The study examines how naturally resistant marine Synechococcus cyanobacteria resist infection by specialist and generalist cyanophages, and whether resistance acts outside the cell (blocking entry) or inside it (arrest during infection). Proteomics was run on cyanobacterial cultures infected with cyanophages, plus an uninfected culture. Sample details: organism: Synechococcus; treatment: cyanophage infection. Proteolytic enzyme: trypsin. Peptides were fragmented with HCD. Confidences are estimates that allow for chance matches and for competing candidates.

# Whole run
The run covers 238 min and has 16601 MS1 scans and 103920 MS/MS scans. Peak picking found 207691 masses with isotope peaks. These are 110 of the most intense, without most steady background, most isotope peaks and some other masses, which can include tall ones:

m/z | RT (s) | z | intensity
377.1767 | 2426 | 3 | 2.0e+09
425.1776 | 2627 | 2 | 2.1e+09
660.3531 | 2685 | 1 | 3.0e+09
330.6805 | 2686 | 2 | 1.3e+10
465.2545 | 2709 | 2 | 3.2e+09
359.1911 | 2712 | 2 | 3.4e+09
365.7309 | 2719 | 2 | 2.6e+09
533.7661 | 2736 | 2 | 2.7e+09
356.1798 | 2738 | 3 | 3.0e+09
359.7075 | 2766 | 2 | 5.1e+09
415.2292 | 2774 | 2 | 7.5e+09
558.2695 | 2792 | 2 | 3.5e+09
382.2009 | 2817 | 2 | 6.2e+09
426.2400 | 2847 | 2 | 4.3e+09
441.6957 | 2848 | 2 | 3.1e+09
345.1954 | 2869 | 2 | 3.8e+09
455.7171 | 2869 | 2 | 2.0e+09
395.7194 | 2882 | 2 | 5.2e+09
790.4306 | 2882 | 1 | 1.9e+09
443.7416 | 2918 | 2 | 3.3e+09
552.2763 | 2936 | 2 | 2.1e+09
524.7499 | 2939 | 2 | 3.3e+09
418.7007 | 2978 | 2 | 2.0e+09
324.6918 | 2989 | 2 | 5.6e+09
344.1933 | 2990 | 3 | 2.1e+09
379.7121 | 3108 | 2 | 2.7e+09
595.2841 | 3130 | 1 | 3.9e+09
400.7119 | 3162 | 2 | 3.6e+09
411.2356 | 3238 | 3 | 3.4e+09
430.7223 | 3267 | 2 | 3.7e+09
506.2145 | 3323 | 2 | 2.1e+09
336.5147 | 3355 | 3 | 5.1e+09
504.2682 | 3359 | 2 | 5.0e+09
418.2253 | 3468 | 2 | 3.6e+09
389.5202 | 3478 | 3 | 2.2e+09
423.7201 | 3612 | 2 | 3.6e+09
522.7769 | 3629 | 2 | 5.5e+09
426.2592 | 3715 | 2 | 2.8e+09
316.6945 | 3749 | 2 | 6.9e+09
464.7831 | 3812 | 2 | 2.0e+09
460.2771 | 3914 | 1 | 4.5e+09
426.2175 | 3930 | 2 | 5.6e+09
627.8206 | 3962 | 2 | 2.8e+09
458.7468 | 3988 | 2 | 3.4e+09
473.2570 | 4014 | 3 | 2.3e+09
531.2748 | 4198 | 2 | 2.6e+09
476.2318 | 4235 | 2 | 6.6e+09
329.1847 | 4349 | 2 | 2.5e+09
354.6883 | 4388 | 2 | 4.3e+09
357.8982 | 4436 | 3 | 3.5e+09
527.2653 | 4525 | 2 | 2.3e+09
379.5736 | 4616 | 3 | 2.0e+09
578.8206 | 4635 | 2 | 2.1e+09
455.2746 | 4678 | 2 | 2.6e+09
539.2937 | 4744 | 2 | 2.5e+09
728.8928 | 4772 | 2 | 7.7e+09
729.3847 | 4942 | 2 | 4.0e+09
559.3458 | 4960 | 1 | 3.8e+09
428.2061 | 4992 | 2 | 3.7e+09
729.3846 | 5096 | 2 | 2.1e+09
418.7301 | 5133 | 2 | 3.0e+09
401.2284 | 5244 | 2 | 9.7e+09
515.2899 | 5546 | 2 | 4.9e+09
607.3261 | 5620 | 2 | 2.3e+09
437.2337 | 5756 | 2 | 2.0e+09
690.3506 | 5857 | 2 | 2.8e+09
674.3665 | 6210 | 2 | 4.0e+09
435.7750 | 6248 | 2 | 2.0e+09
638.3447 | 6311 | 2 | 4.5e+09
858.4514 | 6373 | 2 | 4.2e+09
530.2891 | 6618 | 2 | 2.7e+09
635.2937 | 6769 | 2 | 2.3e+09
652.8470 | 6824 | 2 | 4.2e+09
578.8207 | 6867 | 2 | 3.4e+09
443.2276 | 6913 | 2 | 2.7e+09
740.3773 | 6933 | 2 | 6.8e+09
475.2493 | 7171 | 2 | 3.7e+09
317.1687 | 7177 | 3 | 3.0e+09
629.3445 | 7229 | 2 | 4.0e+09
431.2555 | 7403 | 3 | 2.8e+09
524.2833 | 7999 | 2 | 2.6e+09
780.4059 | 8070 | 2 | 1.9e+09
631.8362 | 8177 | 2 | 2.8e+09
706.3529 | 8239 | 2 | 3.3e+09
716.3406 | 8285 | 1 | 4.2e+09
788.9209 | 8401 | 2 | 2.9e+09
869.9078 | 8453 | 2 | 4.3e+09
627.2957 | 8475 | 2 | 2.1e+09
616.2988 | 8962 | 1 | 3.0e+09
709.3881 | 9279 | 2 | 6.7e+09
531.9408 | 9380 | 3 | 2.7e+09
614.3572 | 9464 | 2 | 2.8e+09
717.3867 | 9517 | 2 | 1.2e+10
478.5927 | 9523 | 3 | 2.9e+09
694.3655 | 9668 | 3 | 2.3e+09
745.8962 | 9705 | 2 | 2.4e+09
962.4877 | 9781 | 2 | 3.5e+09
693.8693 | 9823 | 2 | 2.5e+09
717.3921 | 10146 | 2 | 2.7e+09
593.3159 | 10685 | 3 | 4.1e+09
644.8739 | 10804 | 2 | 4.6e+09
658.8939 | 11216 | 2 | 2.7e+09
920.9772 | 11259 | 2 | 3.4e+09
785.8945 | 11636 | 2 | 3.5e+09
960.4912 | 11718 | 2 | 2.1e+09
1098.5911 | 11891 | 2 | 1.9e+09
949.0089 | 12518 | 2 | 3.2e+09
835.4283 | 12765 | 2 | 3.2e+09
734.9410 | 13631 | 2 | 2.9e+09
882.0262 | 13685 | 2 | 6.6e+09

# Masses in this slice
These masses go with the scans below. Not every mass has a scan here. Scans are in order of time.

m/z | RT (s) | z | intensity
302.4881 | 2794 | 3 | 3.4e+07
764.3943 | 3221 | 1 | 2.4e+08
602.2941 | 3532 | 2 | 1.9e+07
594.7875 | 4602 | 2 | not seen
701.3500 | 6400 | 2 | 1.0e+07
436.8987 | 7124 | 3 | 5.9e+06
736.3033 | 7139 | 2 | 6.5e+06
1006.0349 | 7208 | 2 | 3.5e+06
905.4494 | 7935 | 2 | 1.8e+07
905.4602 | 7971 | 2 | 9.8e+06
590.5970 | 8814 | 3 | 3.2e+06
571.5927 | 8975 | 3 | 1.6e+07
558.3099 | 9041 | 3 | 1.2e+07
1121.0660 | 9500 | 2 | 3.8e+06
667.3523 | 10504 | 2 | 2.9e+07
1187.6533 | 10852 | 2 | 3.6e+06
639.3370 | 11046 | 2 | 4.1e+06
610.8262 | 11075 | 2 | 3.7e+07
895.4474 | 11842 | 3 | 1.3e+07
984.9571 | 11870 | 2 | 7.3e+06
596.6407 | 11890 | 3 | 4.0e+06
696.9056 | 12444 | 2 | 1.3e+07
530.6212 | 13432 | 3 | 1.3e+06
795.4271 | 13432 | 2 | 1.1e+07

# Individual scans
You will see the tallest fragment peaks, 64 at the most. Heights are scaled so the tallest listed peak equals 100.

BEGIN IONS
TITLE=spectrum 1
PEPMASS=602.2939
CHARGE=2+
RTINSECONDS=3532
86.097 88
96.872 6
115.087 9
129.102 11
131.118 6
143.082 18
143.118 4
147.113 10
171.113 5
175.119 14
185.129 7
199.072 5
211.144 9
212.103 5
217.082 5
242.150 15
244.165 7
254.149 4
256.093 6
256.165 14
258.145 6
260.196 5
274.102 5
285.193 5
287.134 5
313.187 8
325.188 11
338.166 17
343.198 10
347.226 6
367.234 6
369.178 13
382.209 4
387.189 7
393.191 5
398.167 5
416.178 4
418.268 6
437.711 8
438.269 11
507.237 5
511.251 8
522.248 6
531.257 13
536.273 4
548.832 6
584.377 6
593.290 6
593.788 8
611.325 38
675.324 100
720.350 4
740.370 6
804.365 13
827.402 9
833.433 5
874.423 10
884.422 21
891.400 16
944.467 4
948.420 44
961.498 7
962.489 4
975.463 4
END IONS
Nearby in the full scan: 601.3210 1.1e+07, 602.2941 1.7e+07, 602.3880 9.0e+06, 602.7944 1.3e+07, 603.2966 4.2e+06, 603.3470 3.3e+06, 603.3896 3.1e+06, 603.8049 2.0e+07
Ions assigned: 175.119: y1 +R, 393.191: y3 +AM[Oxidation], 507.237: y4 +N, 675.324: y6 +PA, 338.166: y6++, 804.365: y7 +E, 891.400: y8 +S, 948.420: y9 +G, 531.257: y10++ +L, 143.082: b2 +AA, 256.165: b3 +L, 313.187: b4 +G, 611.325: y6-CH4SO, 740.370: y7-CH4SO, 827.402: y8-CH4SO, 884.422: y9-CH4SO, 522.248: y10-H2O++, 382.209: b5-H2O, 511.251: b6-H2O, 115.087: a2, 285.193: a4, 593.290: precursor-H2O++, 143.118: internal LG-CO, 171.113: internal LG, 185.129: internal AL, 199.072: internal SE-H2O, 217.082: internal SE, 242.150: internal ALG, 256.093: internal GSE-H2O, 258.145: internal LGS, 274.102: internal GSE, 387.189: internal LGSE, 86.097: imm(L/I), 593.788: precursor-H2O++ isotope
Possible sequences:
  AALGSEPANAM[Oxidation]R (0.99)

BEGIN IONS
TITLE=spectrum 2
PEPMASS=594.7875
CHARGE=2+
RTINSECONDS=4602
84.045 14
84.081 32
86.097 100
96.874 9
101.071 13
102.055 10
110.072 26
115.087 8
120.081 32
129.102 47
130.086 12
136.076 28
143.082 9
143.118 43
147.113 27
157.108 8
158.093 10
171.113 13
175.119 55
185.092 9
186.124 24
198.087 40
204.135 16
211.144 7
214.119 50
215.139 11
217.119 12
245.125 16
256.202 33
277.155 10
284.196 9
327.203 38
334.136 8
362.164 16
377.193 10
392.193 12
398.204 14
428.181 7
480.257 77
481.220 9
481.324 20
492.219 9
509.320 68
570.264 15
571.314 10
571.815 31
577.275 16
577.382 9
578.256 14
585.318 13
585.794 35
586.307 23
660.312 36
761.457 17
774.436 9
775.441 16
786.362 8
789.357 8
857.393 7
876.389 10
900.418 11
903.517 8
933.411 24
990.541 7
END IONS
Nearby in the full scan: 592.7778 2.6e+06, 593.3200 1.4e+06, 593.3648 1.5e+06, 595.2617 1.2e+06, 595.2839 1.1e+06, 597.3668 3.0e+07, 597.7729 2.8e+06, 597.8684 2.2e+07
Against scan 1, this peptide measures about 15.01 Da lighter. Shared peaks include that scan's b2 and y1. Moved by the same mass: scan 1's y4 to 492.219, y6 to 660.312, y7 to 789.357, y8 to 876.389, y9 to 933.411.
Ions assigned: 175.119: y1 +R, 377.193: y3 +AM, 492.219: y4 +N[Deamidated], 660.312: y6 +PA, 789.357: y7 +E, 876.389: y8 +S, 933.411: y9 +G, 143.082: b2 +AA, 157.108: y1-H2O, 158.093: y1-NH3, 115.087: a2, 84.045: imm(E-H2O), 86.097: imm(L/I), 102.055: imm(E)
Possible sequences:
  AALGSEPAN[Deamidated]AMR (0.98)

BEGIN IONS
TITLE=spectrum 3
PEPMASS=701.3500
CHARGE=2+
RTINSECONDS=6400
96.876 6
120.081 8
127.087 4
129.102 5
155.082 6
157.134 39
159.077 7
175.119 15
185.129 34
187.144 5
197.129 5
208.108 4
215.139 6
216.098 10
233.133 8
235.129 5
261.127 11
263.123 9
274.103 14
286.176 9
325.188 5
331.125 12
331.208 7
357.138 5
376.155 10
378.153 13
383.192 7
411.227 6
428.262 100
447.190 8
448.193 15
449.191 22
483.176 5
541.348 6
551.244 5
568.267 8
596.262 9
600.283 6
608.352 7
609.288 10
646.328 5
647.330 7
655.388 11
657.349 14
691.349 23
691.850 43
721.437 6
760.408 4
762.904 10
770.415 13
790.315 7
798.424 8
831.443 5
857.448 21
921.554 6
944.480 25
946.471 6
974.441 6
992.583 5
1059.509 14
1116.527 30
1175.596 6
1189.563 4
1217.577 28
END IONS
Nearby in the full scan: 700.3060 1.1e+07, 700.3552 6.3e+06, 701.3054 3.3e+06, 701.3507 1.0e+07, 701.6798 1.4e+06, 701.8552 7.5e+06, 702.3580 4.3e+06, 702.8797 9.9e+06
Ions assigned: 175.119: y1 +R, 331.208: y3 +GV, 428.262: y4 +P, 541.348: y5 +I, 655.388: y6 +N, 770.415: y7 +D, 857.448: y8 +S, 944.480: y9 +S, 1059.509: y10 +D, 1116.527: y11 +G, 1217.577: y12 +T, 609.288: y12++, 185.129: b2 +AL, 286.176: b3 +T, 974.441: b10, 600.283: y12-H2O++, 325.188: b4-H2O, 157.134: a2, 127.087: internal PG-CO, 155.082: internal PG, 159.077: internal TG, 187.144: internal LT-CO, 197.129: internal LT-H2O, 215.139: internal LT, 274.103: internal TGD
Possible sequences:
  ALTGDSSDNIPGVR (0.99)

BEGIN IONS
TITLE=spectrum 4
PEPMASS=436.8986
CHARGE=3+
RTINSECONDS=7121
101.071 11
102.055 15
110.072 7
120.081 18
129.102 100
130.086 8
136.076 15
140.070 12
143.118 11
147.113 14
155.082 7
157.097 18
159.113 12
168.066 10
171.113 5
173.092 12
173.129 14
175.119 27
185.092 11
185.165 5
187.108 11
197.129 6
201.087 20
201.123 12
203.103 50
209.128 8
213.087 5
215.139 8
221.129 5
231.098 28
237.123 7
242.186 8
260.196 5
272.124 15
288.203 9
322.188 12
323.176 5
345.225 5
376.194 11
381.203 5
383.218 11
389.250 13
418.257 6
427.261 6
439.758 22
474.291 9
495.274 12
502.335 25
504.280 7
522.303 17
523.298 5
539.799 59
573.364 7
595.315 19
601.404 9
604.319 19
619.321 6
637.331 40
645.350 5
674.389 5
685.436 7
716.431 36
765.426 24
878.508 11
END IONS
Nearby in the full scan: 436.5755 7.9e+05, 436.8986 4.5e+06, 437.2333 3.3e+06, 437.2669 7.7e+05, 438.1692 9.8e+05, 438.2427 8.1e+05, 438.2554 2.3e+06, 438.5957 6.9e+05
Ions assigned: 175.119: y1 +R, 322.188: y2 +F, 522.303: y4 +SL, 637.331: y5 +D, 765.426: y6 +K, 383.218: y6++, 878.508: y7 +L, 439.758: y7++, 504.280: y8++ +E, 539.799: y9++ +A, 604.319: y10++ +E, 231.098: b2 +TE, 619.321: y5-H2O, 495.274: y8-H2O++, 595.315: y10-H2O++, 213.087: b2-H2O, 203.103: a2, 173.092: internal EA-CO, 173.129: internal SL-CO, 201.087: internal EA, 201.123: internal SL, 242.186: internal LK, 102.055: imm(E), 120.081: imm(F)
Possible sequences:
  TEAELKDSLFR (0.99)

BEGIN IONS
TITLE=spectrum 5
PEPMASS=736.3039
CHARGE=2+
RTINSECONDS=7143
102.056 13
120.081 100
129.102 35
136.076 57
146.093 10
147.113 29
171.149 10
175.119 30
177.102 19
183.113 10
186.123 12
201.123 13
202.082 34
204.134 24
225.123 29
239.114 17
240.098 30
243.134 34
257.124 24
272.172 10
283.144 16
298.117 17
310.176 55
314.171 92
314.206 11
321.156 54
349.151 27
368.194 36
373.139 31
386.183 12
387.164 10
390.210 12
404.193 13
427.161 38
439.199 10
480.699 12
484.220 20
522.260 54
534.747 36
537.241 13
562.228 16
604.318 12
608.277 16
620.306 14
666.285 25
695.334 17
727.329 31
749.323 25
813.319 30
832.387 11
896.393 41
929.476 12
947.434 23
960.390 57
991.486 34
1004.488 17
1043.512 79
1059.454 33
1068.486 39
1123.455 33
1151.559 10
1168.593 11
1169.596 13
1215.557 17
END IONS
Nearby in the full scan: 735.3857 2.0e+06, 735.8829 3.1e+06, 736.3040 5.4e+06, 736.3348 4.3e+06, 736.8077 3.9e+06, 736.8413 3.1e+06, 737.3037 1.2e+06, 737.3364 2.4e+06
Ions assigned: 175.119: y1 +R, 390.210: y3 +NT, 537.241: y4 +M[Oxidation], 666.285: y5 +E, 813.319: y6 +M[Oxidation], 960.390: y7 +F, 480.699: y7++, 1123.455: y8 +Y, 562.228: y8++, 202.082: b3 +SGG, 349.151: b4 +F, 749.323: y6-CH4SO, 896.393: y7-CH4SO, 1059.454: y8-CH4SO, 321.156: a4, 102.056: imm(E), 120.081: imm(F), 136.076: imm(Y)
Possible sequences:
  SGGFYFM[Oxidation]EM[Oxidation]NTR (0.99)

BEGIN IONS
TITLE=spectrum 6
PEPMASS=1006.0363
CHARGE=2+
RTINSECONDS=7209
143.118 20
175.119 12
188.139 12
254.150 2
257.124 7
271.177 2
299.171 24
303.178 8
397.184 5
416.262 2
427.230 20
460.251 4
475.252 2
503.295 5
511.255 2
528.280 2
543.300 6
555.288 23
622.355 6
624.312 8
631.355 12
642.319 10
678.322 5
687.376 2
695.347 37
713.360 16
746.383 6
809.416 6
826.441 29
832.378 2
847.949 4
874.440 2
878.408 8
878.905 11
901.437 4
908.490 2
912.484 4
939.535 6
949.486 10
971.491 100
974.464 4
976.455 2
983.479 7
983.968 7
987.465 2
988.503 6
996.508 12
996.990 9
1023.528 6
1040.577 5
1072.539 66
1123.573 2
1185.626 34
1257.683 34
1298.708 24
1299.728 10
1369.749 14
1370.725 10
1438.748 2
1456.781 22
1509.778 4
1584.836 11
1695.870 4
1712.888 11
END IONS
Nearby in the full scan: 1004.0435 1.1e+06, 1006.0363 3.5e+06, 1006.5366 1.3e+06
Ions assigned: 175.119: y1 +R, 303.178: y2 +Q, 416.262: y3 +I, 503.295: y4 +S, 631.355: y5 +Q, 746.383: y6 +D, 874.440: y7 +Q, 971.491: y8 +P, 1072.539: y9 +T, 1185.626: y10 +L, 1298.708: y11 +L, 1369.749: y12 +A, 1456.781: y13 +S, 1584.836: y14 +Q, 1712.888: y15 +Q, 299.171: b2 +[Carbamidomethyl]-LQ, 427.230: b3 +Q, 555.288: b4 +Q, 642.319: b5 +S, 713.360: b6 +A, 826.441: b7 +L, 939.535: b8 +L, 1040.577: b9 +T, 1695.870: y15-NH3, 847.949: y15-H2O++, 624.312: b5-H2O, 695.347: b6-H2O, 809.416: b7-NH3, 143.118: a1, 271.177: a2, 257.124: internal QQ
Possible sequences:
  [Carbamidomethyl]-LQQQSALLTPQDQSIQR (0.70)
  something else (0.30)

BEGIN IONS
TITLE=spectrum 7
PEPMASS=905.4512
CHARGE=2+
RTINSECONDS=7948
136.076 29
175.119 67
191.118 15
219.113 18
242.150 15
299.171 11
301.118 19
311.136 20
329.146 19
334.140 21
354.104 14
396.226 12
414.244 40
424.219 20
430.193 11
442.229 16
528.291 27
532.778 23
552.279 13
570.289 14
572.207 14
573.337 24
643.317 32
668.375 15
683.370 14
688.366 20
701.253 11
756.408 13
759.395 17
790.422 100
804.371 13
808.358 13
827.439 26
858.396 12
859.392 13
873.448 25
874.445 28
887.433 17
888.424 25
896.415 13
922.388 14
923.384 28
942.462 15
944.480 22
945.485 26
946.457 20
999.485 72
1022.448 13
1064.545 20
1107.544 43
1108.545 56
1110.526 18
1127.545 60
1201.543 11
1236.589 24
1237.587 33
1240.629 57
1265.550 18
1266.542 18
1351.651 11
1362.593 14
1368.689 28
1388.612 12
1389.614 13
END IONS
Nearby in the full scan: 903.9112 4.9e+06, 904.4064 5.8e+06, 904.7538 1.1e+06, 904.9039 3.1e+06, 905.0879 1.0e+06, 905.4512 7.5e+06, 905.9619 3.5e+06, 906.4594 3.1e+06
Ions assigned: 175.119: y1 +R, 414.244: y4 +PAA, 528.291: y5 +N, 643.317: y6 +D, 756.408: y7 +I, 827.439: y8 +A, 942.462: y9 +D, 999.485: y10 +G, 1127.545: y11 +Q, 1240.629: y12 +L, 1368.689: y13 +Q, 329.146: b4, 442.229: b5 +L, 570.289: b6 +Q, 683.370: b7 +L, 1110.526: y11-NH3, 1351.651: y13-NH3, 311.136: b4-H2O, 424.219: b5-H2O, 552.279: b6-H2O, 242.150: internal AGL, 299.171: internal GLQ
Possible sequences:
  EAAGLQLQGDAIDNPAAR (0.90)

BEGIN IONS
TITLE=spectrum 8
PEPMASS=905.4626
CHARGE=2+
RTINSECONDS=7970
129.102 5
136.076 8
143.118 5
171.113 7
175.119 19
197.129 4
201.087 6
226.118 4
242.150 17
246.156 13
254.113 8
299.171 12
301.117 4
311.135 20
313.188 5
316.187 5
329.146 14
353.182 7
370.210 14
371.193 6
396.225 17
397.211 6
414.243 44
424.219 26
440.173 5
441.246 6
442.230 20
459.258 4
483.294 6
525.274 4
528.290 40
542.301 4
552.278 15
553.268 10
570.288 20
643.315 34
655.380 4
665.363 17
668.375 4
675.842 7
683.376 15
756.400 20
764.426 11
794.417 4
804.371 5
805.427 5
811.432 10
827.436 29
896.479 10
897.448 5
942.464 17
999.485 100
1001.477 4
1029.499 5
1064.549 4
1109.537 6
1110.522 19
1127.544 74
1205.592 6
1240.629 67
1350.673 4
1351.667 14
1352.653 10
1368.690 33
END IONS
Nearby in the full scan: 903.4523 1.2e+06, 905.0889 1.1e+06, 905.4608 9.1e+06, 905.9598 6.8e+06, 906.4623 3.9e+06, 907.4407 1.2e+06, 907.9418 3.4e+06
Same precursor as scan 7 and at about the same time. Recurring here: that scan's y6, y7, y8, y9, y10, y11, y12 and y13.
Ions assigned: 175.119: y1 +R, 246.156: y2 +A, 414.243: y4 +PA, 528.290: y5 +N, 643.315: y6 +D, 756.400: y7 +I, 827.436: y8 +A, 942.464: y9 +D, 999.485: y10 +G, 1127.544: y11 +Q, 1240.629: y12 +L, 1368.690: y13 +Q, 201.087: b2 +EA, 329.146: b4 +AG, 442.230: b5 +L, 570.288: b6 +Q, 683.376: b7 +L, 811.432: b8 +Q, 1109.537: y11-H2O, 1110.522: y11-NH3, 1350.673: y13-H2O, 1351.667: y13-NH3, 675.842: y13-H2O++, 254.113: b3-H2O, 311.135: b4-H2O, 424.219: b5-H2O, 552.278: b6-H2O, 665.363: b7-H2O, 655.380: a7, 143.118: internal GL-CO, 171.113: internal GL, 242.150: internal LQ, 299.171: internal GLQ, 301.117: internal QGD, 313.188: internal AAGL, 370.210: internal QLQ, 483.294: internal LQLQ
Possible sequences:
  EAAGLQLQGDAIDNPAAR (0.99)

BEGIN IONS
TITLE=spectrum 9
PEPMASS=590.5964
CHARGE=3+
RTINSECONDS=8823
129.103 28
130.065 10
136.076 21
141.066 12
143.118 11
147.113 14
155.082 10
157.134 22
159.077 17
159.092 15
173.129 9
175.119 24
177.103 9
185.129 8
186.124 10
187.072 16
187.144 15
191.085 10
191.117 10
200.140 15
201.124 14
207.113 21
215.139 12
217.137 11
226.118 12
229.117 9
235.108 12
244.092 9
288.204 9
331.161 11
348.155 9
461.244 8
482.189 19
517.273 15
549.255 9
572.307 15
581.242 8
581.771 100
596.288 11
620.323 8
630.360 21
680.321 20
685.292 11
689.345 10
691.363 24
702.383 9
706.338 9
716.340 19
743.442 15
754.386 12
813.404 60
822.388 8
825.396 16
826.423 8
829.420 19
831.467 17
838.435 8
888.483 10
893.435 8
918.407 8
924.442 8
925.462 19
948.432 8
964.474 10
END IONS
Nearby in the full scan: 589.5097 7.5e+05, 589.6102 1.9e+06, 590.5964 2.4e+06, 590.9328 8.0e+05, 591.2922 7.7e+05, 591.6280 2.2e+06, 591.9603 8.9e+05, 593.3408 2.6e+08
Ions assigned: 175.119: y1 +R, 948.432: y6, 685.292: y9++ +EEY, 187.072: b2 +GE, 159.077: a2, 136.076: imm(Y), 159.092: imm(W)
Possible sequences:
  GETLEEYWEYTH[Carbamidomethyl]R (0.30)
  GETLEEYWE[Carbamidomethyl]YTHR (0.05)
  something else (0.65)
The site of the modification is ambiguous.

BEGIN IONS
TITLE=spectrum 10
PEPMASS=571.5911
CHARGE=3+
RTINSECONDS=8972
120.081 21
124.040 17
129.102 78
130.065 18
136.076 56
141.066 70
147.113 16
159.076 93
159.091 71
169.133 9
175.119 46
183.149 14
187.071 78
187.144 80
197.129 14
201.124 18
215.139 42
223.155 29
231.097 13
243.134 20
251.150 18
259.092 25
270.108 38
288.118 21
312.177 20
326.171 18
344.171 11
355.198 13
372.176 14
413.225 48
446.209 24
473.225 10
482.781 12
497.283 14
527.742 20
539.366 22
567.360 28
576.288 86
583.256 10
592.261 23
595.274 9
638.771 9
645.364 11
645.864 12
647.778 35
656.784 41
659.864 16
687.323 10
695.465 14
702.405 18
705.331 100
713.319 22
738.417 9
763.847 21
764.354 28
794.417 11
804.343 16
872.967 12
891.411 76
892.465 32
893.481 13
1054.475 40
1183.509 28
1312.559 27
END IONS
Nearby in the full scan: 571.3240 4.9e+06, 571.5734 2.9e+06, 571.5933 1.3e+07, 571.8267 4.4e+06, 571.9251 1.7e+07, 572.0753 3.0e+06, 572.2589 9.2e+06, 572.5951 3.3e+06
Ions assigned: 175.119: y1 +R, 312.177: y2 +H, 413.225: y3 +T, 576.288: y4 +Y, 705.331: y5 +E, 891.411: y6 +W, 446.209: y6++, 1054.475: y7 +Y, 527.742: y7++, 1183.509: y8 +E, 592.261: y8++, 1312.559: y9 +E, 656.784: y9++, 713.319: y10++ +L, 763.847: y11++ +T, 187.071: b2 +GE, 288.118: b3 +T, 687.323: y5-H2O, 583.256: y8-H2O++, 647.778: y9-H2O++, 270.108: b3-H2O, 804.343: b7-H2O, 159.076: a2, 187.144: internal TL-CO, 197.129: internal TL-H2O, 215.139: internal TL, 231.097: internal ET, 243.134: internal LE, 259.092: internal EE, 372.176: internal LEE, 473.225: internal ETLE, 136.076: imm(Y), 159.091: imm(W), 764.354: y11++ isotope
Possible sequences:
  GETLEEYWEYTHR (0.99)

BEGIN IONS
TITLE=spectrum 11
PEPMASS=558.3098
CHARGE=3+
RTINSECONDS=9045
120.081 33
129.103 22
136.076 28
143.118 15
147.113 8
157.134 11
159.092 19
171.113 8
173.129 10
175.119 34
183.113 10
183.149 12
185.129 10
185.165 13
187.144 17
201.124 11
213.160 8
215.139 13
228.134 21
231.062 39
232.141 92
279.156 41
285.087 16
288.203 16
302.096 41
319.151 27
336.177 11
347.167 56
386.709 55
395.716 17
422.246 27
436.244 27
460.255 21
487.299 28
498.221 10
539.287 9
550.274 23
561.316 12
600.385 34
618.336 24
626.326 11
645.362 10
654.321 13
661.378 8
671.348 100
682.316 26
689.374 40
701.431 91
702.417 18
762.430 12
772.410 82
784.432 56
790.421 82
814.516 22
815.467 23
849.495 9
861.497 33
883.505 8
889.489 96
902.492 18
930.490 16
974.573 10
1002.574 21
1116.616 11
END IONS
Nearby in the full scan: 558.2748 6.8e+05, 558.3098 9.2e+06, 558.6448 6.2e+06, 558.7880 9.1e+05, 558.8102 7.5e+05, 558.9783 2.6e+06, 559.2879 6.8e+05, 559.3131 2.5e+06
Ions assigned: 175.119: y1 +R, 232.141: y2 +G, 347.167: y3 +N[Deamidated], 460.255: y4 +L, 279.156: y5++ +P, 671.348: y6 +N, 336.177: y6++, 784.432: y7 +L, 883.505: y8 +V, 561.316: b5, 618.336: b6 +G, 689.374: b7 +A, 790.421: b8 +T, 395.716: b8++, 889.489: b9 +V, 1002.574: b10 +L, 1116.616: b11 +N, 654.321: y6-NH3, 772.410: b8-H2O, 386.709: b8-H2O++, 436.244: b9-H2O++, 661.378: a7, 762.430: a8, 861.497: a9, 974.573: a10, 173.129: internal TV-CO, 183.113: internal TV-H2O, 185.165: internal VL-CO, 201.124: internal TV, 213.160: internal VL, 228.134: internal LN, 120.081: imm(F)
Possible sequences:
  RGVFTGATVLNPLN[Deamidated]GR (0.99)

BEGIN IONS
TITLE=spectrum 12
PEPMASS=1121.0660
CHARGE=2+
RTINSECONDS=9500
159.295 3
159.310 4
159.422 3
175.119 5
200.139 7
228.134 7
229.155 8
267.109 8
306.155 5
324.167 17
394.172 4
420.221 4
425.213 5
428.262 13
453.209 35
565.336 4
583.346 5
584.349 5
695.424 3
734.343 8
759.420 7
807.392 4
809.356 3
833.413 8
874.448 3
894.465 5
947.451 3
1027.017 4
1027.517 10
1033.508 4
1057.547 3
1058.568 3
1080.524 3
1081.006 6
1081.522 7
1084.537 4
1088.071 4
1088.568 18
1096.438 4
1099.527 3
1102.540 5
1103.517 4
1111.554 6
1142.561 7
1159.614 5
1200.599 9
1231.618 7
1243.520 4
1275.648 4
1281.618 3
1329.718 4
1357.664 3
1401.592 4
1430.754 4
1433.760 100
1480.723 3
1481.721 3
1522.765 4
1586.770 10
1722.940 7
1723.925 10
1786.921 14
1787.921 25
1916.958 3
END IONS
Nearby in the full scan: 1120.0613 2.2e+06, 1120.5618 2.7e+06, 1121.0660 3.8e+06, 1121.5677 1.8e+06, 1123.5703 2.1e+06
Ions assigned: 175.119: y1 +R, 428.262: y4 +PVG, 759.420: y7 +AM[Oxidation]I, 874.448: y8 +D, 1058.568: y10 +AI, 1159.614: y11 +T, 1329.718: y13 +GI, 1430.754: y14 +T, 1786.921: y17 +PMQ, 1027.017: y19++ +HE, 324.167: b3 +SVH, 453.209: b4 +E, 809.356: b7 +PMQ, 1080.524: b10 +TGI, 1480.723: b14, 695.424: y7-CH4SO, 306.155: b3-H2O, 425.213: a4, 1088.071: precursor-CH4SO++, 1111.554: precursor-NH3++, 1027.517: y19++ isotope, 1081.522: b10 isotope, 1088.568: precursor-CH4SO++ isotope, 1481.721: b14 isotope, 1787.921: y17 isotope
Possible sequences:
  SVHEPMQTGITAIDAM[Oxidation]IPVGR selected as M+2 (0.99)

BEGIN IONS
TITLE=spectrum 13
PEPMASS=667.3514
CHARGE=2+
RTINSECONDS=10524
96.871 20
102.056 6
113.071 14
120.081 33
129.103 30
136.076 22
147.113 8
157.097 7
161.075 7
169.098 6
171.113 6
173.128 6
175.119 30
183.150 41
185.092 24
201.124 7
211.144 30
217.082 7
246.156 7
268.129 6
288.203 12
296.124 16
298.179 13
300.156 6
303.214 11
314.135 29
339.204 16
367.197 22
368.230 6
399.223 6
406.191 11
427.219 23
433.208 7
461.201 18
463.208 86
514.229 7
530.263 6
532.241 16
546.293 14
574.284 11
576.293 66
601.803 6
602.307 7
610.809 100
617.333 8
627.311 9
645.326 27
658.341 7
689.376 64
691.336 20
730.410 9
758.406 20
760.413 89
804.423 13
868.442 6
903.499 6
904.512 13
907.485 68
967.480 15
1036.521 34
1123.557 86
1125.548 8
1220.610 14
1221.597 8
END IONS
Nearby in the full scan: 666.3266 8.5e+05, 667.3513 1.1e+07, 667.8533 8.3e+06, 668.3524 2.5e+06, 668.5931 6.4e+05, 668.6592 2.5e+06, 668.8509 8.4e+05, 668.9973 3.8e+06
Ions assigned: 175.119: y1 +R, 246.156: y2 +A, 406.191: y3 +C[Carbamidomethyl], 463.208: y4 +G, 576.293: y5 +L, 689.376: y6 +L, 760.413: y7 +A, 907.485: y8 +F, 1036.521: y9 +E, 1123.557: y10 +S, 1220.610: y11 +P, 610.809: y11++, 211.144: b2 +LP, 298.179: b3 +S, 427.219: b4 +E, 574.284: b5 +F, 645.326: b6 +A, 758.406: b7 +L, 601.803: y11-H2O++, 627.311: b6-H2O, 183.150: a2, 399.223: a4, 546.293: a5, 617.333: a6, 730.410: a7, 658.341: precursor-H2O++, 157.097: internal PS-CO, 171.113: internal LG, 185.092: internal PS, 217.082: internal SE, 296.124: internal PSE-H2O, 314.135: internal PSE, 461.201: internal PSEF, 532.241: internal PSEFA, 102.056: imm(E), 120.081: imm(F), 602.307: y11-H2O++ isotope
Possible sequences:
  LPSEFALLGC[Carbamidomethyl]AR (0.99)

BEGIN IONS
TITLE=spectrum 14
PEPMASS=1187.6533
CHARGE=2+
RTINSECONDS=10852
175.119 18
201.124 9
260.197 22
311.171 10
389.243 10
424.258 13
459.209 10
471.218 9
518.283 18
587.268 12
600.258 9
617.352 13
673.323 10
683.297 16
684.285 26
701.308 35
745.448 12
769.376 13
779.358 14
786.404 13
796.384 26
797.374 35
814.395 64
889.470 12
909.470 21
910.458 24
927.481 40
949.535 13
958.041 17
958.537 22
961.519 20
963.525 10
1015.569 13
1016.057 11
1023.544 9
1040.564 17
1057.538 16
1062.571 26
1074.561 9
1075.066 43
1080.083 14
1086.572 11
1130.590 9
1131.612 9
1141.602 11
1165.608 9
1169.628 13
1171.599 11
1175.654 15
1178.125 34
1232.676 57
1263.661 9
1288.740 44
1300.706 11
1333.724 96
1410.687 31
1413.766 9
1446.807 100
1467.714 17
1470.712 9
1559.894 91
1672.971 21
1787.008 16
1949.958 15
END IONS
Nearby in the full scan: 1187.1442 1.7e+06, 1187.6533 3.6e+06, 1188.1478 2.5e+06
Ions assigned: 260.197: y2 +LK, 389.243: y3 +E, 518.283: y4 +E, 617.352: y5 +V, 745.448: y6 +K, 961.519: y8 +SE, 1062.571: y9 +T, 1175.654: y10 +L, 1232.676: y11 +G, 1333.724: y12 +T, 1446.807: y13 +I, 1559.894: y14 +I, 1672.971: y15 +I, 1787.008: y16 +N, 958.041: y17++ +Q, 1080.083: y19++ +ED, 459.209: b4, 587.268: b5 +Q, 701.308: b6 +N, 814.395: b7 +I, 927.481: b8 +I, 1040.564: b9 +I, 1141.602: b10 +T, 949.535: y17-NH3++, 683.297: b6-H2O, 684.285: b6-NH3, 796.384: b7-H2O, 797.374: b7-NH3, 909.470: b8-H2O, 910.458: b8-NH3, 1023.544: b9-NH3, 786.404: a7, 471.218: internal DQNI, 958.537: y17++ isotope
Possible sequences:
  LTEDQNIIITGLTSEKVEELK selected as M+1 (0.90)

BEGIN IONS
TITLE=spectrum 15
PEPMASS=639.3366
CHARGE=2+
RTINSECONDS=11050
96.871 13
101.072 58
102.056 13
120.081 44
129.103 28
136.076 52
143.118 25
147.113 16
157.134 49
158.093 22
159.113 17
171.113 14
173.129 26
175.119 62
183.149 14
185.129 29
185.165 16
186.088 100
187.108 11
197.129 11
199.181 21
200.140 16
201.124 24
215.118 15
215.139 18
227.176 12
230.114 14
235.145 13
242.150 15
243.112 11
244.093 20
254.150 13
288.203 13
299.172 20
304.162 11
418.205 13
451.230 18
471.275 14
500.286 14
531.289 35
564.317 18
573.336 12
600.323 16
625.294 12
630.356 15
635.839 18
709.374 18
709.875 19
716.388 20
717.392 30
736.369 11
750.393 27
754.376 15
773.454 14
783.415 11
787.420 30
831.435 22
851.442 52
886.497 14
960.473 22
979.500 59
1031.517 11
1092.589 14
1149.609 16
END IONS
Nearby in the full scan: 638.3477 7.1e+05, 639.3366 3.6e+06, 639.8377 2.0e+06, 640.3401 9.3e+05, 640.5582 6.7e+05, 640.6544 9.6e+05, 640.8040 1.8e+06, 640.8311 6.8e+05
Ions assigned: 175.119: y1 +R, 304.162: y2 +E, 451.230: y3 +F, 564.317: y4 +L, 750.393: y5 +W, 851.442: y6 +T, 979.500: y7 +Q, 1092.589: y8 +I, 1149.609: y9 +G, 186.088: b2 +[Carbamidomethyl]-AG, 299.172: b3 +I, 101.072: a1, 158.093: a2, 102.056: imm(E), 120.081: imm(F)
Possible sequences:
  [Carbamidomethyl]-AGIQTWLFER (0.85)
  something else (0.15)

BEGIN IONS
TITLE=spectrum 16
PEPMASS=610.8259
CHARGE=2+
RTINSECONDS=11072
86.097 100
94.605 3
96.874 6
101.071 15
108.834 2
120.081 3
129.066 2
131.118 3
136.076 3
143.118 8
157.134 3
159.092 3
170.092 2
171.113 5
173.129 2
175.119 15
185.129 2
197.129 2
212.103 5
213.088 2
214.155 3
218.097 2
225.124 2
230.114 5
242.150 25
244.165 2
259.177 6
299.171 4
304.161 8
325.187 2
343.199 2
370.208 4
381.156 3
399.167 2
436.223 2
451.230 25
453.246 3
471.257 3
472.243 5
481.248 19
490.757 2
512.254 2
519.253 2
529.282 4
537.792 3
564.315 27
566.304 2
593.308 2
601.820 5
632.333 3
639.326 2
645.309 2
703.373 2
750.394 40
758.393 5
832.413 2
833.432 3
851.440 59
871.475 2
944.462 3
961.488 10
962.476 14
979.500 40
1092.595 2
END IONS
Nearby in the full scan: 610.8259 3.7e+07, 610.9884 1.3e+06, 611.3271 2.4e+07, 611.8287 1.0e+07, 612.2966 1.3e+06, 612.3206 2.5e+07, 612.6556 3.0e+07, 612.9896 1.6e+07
Against scan 15, this peptide measures about 57.02 Da lighter. Recurring here: that scan's y1, y2, y3, y4, y5, y6 and y7. Shifted by that mass: scan 15's b2 to 129.066, b3 to 242.150.
Ions assigned: 175.119: y1 +R, 304.161: y2 +E, 451.230: y3 +F, 564.315: y4 +L, 750.394: y5 +W, 851.440: y6 +T, 979.500: y7 +Q, 129.066: b2 +AG, 242.150: b3 +I, 370.208: b4 +Q, 471.257: b5 +T, 833.432: y6-H2O, 961.488: y7-H2O, 962.476: y7-NH3, 481.248: y7-H2O++, 537.792: y8-H2O++, 566.304: y9-H2O++, 453.246: b5-H2O, 639.326: b6-H2O, 101.071: a2, 214.155: a3, 601.820: precursor-H2O++, 143.118: internal GI-CO, 171.113: internal GI, 212.103: internal QT-H2O, 230.114: internal QT, 299.171: internal GIQ, 325.187: internal IQT-H2O, 343.199: internal IQT, 86.097: imm(L/I), 120.081: imm(F), 159.092: imm(W)
Possible sequences:
  AGIQTWLFER (0.99)

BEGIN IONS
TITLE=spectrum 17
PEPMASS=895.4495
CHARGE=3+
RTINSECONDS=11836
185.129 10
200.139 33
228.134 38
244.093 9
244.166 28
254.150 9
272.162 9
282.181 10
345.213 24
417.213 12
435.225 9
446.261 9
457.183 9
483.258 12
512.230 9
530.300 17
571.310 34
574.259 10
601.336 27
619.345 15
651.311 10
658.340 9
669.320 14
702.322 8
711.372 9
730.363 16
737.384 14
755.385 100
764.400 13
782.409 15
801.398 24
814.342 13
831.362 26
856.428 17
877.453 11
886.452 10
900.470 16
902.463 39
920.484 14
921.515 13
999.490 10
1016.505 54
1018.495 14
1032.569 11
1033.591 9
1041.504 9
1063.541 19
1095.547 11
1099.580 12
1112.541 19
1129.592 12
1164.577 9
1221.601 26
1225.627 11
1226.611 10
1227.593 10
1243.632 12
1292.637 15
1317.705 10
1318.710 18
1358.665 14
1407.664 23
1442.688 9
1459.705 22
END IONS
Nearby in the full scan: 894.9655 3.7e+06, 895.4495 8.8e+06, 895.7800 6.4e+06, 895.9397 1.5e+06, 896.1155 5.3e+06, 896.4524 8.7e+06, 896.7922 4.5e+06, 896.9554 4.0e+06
Ions assigned: 244.166: y2 +PK, 345.213: y3 +T, 571.310: y5 +PE, 658.340: y6 +S, 902.463: y8 +FP, 1016.505: y9 +N, 1129.592: y10 +L, 1243.632: y11 +N, 1358.665: y12 +D, 1459.705: y13 +T, 730.363: y13++, 228.134: b2 +NL, 702.322: b7, 831.362: b8 +E, 1041.504: b10 +PL, 1112.541: b11 +A, 1225.627: b12 +I, 737.384: y7-H2O, 1226.611: y11-NH3, 1442.688: y13-NH3, 457.183: b4-H2O, 814.342: b8-NH3, 200.139: a2, 185.129: internal LA, 282.181: internal PLA
Possible sequences:
  NLSC[Carbamidomethyl]VGAEPLAITDNLNFPSPETPK (0.99)

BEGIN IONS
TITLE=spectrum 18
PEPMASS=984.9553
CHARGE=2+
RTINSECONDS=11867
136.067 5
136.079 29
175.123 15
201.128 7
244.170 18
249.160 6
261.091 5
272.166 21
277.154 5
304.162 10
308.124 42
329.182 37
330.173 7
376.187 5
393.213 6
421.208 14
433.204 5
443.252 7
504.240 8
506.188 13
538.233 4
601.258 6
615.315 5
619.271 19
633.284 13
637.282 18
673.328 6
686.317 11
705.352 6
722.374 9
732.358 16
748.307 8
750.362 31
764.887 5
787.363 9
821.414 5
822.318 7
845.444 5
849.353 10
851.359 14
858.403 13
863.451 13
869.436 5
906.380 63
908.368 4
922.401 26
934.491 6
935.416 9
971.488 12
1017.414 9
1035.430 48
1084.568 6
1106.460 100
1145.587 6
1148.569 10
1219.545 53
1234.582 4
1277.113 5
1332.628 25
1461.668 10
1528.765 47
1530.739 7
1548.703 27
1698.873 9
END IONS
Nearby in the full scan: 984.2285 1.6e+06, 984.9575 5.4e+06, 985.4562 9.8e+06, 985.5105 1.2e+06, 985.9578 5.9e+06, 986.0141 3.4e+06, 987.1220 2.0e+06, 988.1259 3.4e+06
Ions assigned: 304.162: y2 +ER, 433.204: y3 +E, 504.240: y4 +A, 633.284: y5 +E, 748.307: y6 +D, 849.353: y7 +T, 906.380: y8 +G, 1035.430: y9 +E, 1106.460: y10 +A, 1219.545: y11 +I, 1332.628: y12 +L, 1461.668: y13 +E, 1548.703: y14 +S, 308.124: b3 +SGY, 421.208: b4 +I, 637.282: b6 +SE, 750.362: b7 +L, 863.451: b8 +I, 934.491: b9 +A, 1017.414: y9-H2O, 619.271: b6-H2O, 732.358: b7-H2O, 845.444: b8-H2O, 393.213: a4, 722.374: a7, 249.160: internal YI-CO, 277.154: internal YI, 443.252: internal ISEL
Possible sequences:
  SGYISELIAEGTDEAEER (0.99)

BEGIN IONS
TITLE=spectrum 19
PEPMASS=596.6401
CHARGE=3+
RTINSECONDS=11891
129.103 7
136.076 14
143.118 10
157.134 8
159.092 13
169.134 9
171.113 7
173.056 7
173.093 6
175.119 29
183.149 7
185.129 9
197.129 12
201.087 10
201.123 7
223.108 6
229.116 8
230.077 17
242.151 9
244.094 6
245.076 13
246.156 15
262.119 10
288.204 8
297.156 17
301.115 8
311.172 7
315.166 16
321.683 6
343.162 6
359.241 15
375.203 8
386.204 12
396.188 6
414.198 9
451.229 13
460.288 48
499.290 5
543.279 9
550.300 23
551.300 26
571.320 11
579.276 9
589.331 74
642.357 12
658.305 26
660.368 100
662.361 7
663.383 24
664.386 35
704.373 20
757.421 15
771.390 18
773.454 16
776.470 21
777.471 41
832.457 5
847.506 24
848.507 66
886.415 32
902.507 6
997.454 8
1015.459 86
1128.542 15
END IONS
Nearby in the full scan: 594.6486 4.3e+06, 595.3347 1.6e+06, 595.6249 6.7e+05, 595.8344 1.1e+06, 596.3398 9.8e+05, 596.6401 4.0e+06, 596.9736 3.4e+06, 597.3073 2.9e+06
Ions assigned: 175.119: y1 +R, 246.156: y2 +A, 359.241: y3 +L, 460.288: y4 +T, 589.331: y5 +E, 660.368: y6 +A, 773.454: y7 +L, 543.279: b5, 658.305: b6 +D, 771.390: b7 +L, 886.415: b8 +D, 1015.459: b9 +E, 1128.542: b10 +L, 571.320: y5-H2O, 642.357: y6-H2O, 321.683: y6-H2O++, 997.454: b9-H2O, 157.134: internal LA-CO, 173.056: internal GD, 173.093: internal AE-CO, 185.129: internal LA, 201.087: internal AE, 245.076: internal DE
Possible sequences:
  KGDELDLDELAETLAR (0.99)

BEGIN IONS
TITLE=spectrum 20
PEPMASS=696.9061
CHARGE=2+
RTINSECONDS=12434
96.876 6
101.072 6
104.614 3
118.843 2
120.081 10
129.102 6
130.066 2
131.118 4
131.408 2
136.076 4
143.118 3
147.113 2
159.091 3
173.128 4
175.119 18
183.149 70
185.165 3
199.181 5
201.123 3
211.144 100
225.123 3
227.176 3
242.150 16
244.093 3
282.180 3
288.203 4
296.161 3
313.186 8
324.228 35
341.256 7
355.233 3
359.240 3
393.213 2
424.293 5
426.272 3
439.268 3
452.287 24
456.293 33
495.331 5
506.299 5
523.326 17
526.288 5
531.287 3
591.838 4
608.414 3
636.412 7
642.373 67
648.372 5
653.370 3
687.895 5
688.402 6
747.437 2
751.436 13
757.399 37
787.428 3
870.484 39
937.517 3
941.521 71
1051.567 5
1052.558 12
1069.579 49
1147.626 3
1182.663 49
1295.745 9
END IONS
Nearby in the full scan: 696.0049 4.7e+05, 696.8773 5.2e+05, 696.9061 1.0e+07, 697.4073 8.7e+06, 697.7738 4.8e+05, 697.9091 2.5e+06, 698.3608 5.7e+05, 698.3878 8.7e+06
Ions assigned: 175.119: y1 +R, 288.203: y2 +I, 359.240: y3 +A, 456.293: y4 +P, 642.373: y5 +W, 757.399: y6 +D, 870.484: y7 +L, 941.521: y8 +A, 1069.579: y9 +Q, 1182.663: y10 +L, 591.838: y10++, 1295.745: y11 +L, 648.372: y11++, 211.144: b2 +PL, 324.228: b3 +L, 452.287: b4 +Q, 523.326: b5 +A, 636.412: b6 +L, 751.436: b7 +D, 937.517: b8 +W, 439.268: y4-NH3, 1051.567: y9-H2O, 1052.558: y9-NH3, 526.288: y9-H2O++, 506.299: b5-NH3, 183.149: a2, 424.293: a4, 495.331: a5, 608.414: a6, 687.895: precursor-H2O++, 199.181: internal LL-CO, 227.176: internal LL, 242.150: internal LQ, 282.180: internal PAI, 313.186: internal LQA, 355.233: internal LLQ, 426.272: internal LLQA, 101.072: imm(Q), 159.091: imm(W), 688.402: precursor-H2O++ isotope
Possible sequences:
  PLLQALDWPAIR (0.99)

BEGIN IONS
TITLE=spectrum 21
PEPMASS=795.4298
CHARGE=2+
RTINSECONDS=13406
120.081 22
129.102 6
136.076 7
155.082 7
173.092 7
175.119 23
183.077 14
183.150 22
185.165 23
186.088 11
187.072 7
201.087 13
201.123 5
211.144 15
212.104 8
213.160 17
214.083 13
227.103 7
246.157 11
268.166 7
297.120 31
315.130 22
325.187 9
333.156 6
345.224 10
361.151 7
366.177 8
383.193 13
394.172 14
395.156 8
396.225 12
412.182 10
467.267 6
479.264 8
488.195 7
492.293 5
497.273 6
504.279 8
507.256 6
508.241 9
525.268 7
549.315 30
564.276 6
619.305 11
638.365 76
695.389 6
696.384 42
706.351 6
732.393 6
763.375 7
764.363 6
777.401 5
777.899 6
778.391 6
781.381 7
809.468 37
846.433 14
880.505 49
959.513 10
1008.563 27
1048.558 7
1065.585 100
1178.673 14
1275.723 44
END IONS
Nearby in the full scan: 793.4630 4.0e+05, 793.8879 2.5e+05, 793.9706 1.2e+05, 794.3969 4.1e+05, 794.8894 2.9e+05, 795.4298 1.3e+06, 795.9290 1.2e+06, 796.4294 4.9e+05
Ions assigned: 175.119: y1 +R, 246.157: y2 +A, 345.224: y3 +V, 492.293: y4 +F, 549.315: y5 +G, 696.384: y6 +F, 809.468: y7 +L, 880.505: y8 +A, 1008.563: y9 +Q, 1065.585: y10 +G, 1178.673: y11 +L, 1275.723: y12 +P, 638.365: y12++, 695.389: y13++ +N, 201.087: b2 +EA, 315.130: b3 +N, 412.182: b4 +P, 525.268: b5 +L, 781.381: b8 +GQA, 1048.558: y10-NH3, 183.077: b2-H2O, 297.120: b3-H2O, 394.172: b4-H2O, 395.156: b4-NH3, 507.256: b5-H2O, 508.241: b5-NH3, 564.276: b6-H2O, 763.375: b8-H2O, 764.363: b8-NH3, 173.092: a2, 497.273: a5, 183.150: internal PL-CO, 186.088: internal AN, 211.144: internal PL, 212.104: internal NP, 268.166: internal PLG, 325.187: internal NPL, 396.225: internal ANPL, 120.081: imm(F)
Possible sequences:
  EANPLGQALFGFVAR (0.99)

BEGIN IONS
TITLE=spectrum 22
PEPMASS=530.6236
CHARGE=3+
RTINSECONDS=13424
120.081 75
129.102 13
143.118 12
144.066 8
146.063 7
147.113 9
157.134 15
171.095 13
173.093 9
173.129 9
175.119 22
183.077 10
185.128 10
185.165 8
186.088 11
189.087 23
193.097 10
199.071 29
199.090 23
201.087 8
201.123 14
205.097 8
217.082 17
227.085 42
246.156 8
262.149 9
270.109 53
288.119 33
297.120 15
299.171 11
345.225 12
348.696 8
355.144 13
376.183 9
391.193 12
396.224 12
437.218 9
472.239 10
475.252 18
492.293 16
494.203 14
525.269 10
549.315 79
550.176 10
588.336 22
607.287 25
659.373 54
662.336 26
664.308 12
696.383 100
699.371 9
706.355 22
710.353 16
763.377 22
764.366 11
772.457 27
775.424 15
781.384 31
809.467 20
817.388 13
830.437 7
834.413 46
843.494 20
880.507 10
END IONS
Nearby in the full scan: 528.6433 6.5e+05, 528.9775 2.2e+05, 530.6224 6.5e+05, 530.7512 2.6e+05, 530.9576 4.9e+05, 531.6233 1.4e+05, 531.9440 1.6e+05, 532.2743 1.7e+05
The same neutral mass as scan 21, in a different charge state and at about the same time. The peaks in common include that scan's y1, y2, y3, y4, y5, y6, y7 and y8.
Ions assigned: 175.119: y1 +R, 246.156: y2 +A, 345.225: y3 +V, 492.293: y4 +F, 549.315: y5 +G, 696.383: y6 +F, 348.696: y6++, 809.467: y7 +L, 880.507: y8 +A, 201.087: b2 +EA, 525.269: b5 +NPL, 710.353: b7 +GQ, 781.384: b8 +A, 183.077: b2-H2O, 297.120: b3-H2O, 763.377: b8-H2O, 173.093: a2, 299.171: internal LGQ, 396.224: internal ANPL, 120.081: imm(F)
Possible sequences:
  EANPLGQALFGFVAR (0.90)

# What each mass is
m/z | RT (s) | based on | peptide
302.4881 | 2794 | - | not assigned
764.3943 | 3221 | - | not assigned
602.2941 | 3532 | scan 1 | AALGSEPANAM[Oxidation]R
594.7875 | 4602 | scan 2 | AALGSEPAN[Deamidated]AMR
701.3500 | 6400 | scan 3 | ALTGDSSDNIPGVR
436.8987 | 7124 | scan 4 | TEAELKDSLFR
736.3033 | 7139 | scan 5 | SGGFYFM[Oxidation]EM[Oxidation]NTR
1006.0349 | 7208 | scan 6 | [Carbamidomethyl]-LQQQSALLTPQDQSIQR (uncertain)
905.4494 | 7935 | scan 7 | EAAGLQLQGDAIDNPAAR
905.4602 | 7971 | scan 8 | EAAGLQLQGDAIDNPAAR
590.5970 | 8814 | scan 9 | GETLEEYWEYTH[Carbamidomethyl]R (only a guess)
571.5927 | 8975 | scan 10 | GETLEEYWEYTHR
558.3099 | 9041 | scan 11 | RGVFTGATVLNPLN[Deamidated]GR
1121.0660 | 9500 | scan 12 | SVHEPMQTGITAIDAM[Oxidation]IPVGR selected as M+2
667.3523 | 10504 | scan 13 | LPSEFALLGC[Carbamidomethyl]AR
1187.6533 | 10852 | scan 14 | LTEDQNIIITGLTSEKVEELK selected as M+1
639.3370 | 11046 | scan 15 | [Carbamidomethyl]-AGIQTWLFER
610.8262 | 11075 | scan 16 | AGIQTWLFER
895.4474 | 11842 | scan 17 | NLSC[Carbamidomethyl]VGAEPLAITDNLNFPSPETPK
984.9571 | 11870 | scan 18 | SGYISELIAEGTDEAEER
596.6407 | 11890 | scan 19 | KGDELDLDELAETLAR
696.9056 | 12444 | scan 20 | PLLQALDWPAIR
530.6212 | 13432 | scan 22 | EANPLGQALFGFVAR
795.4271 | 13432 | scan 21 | EANPLGQALFGFVAR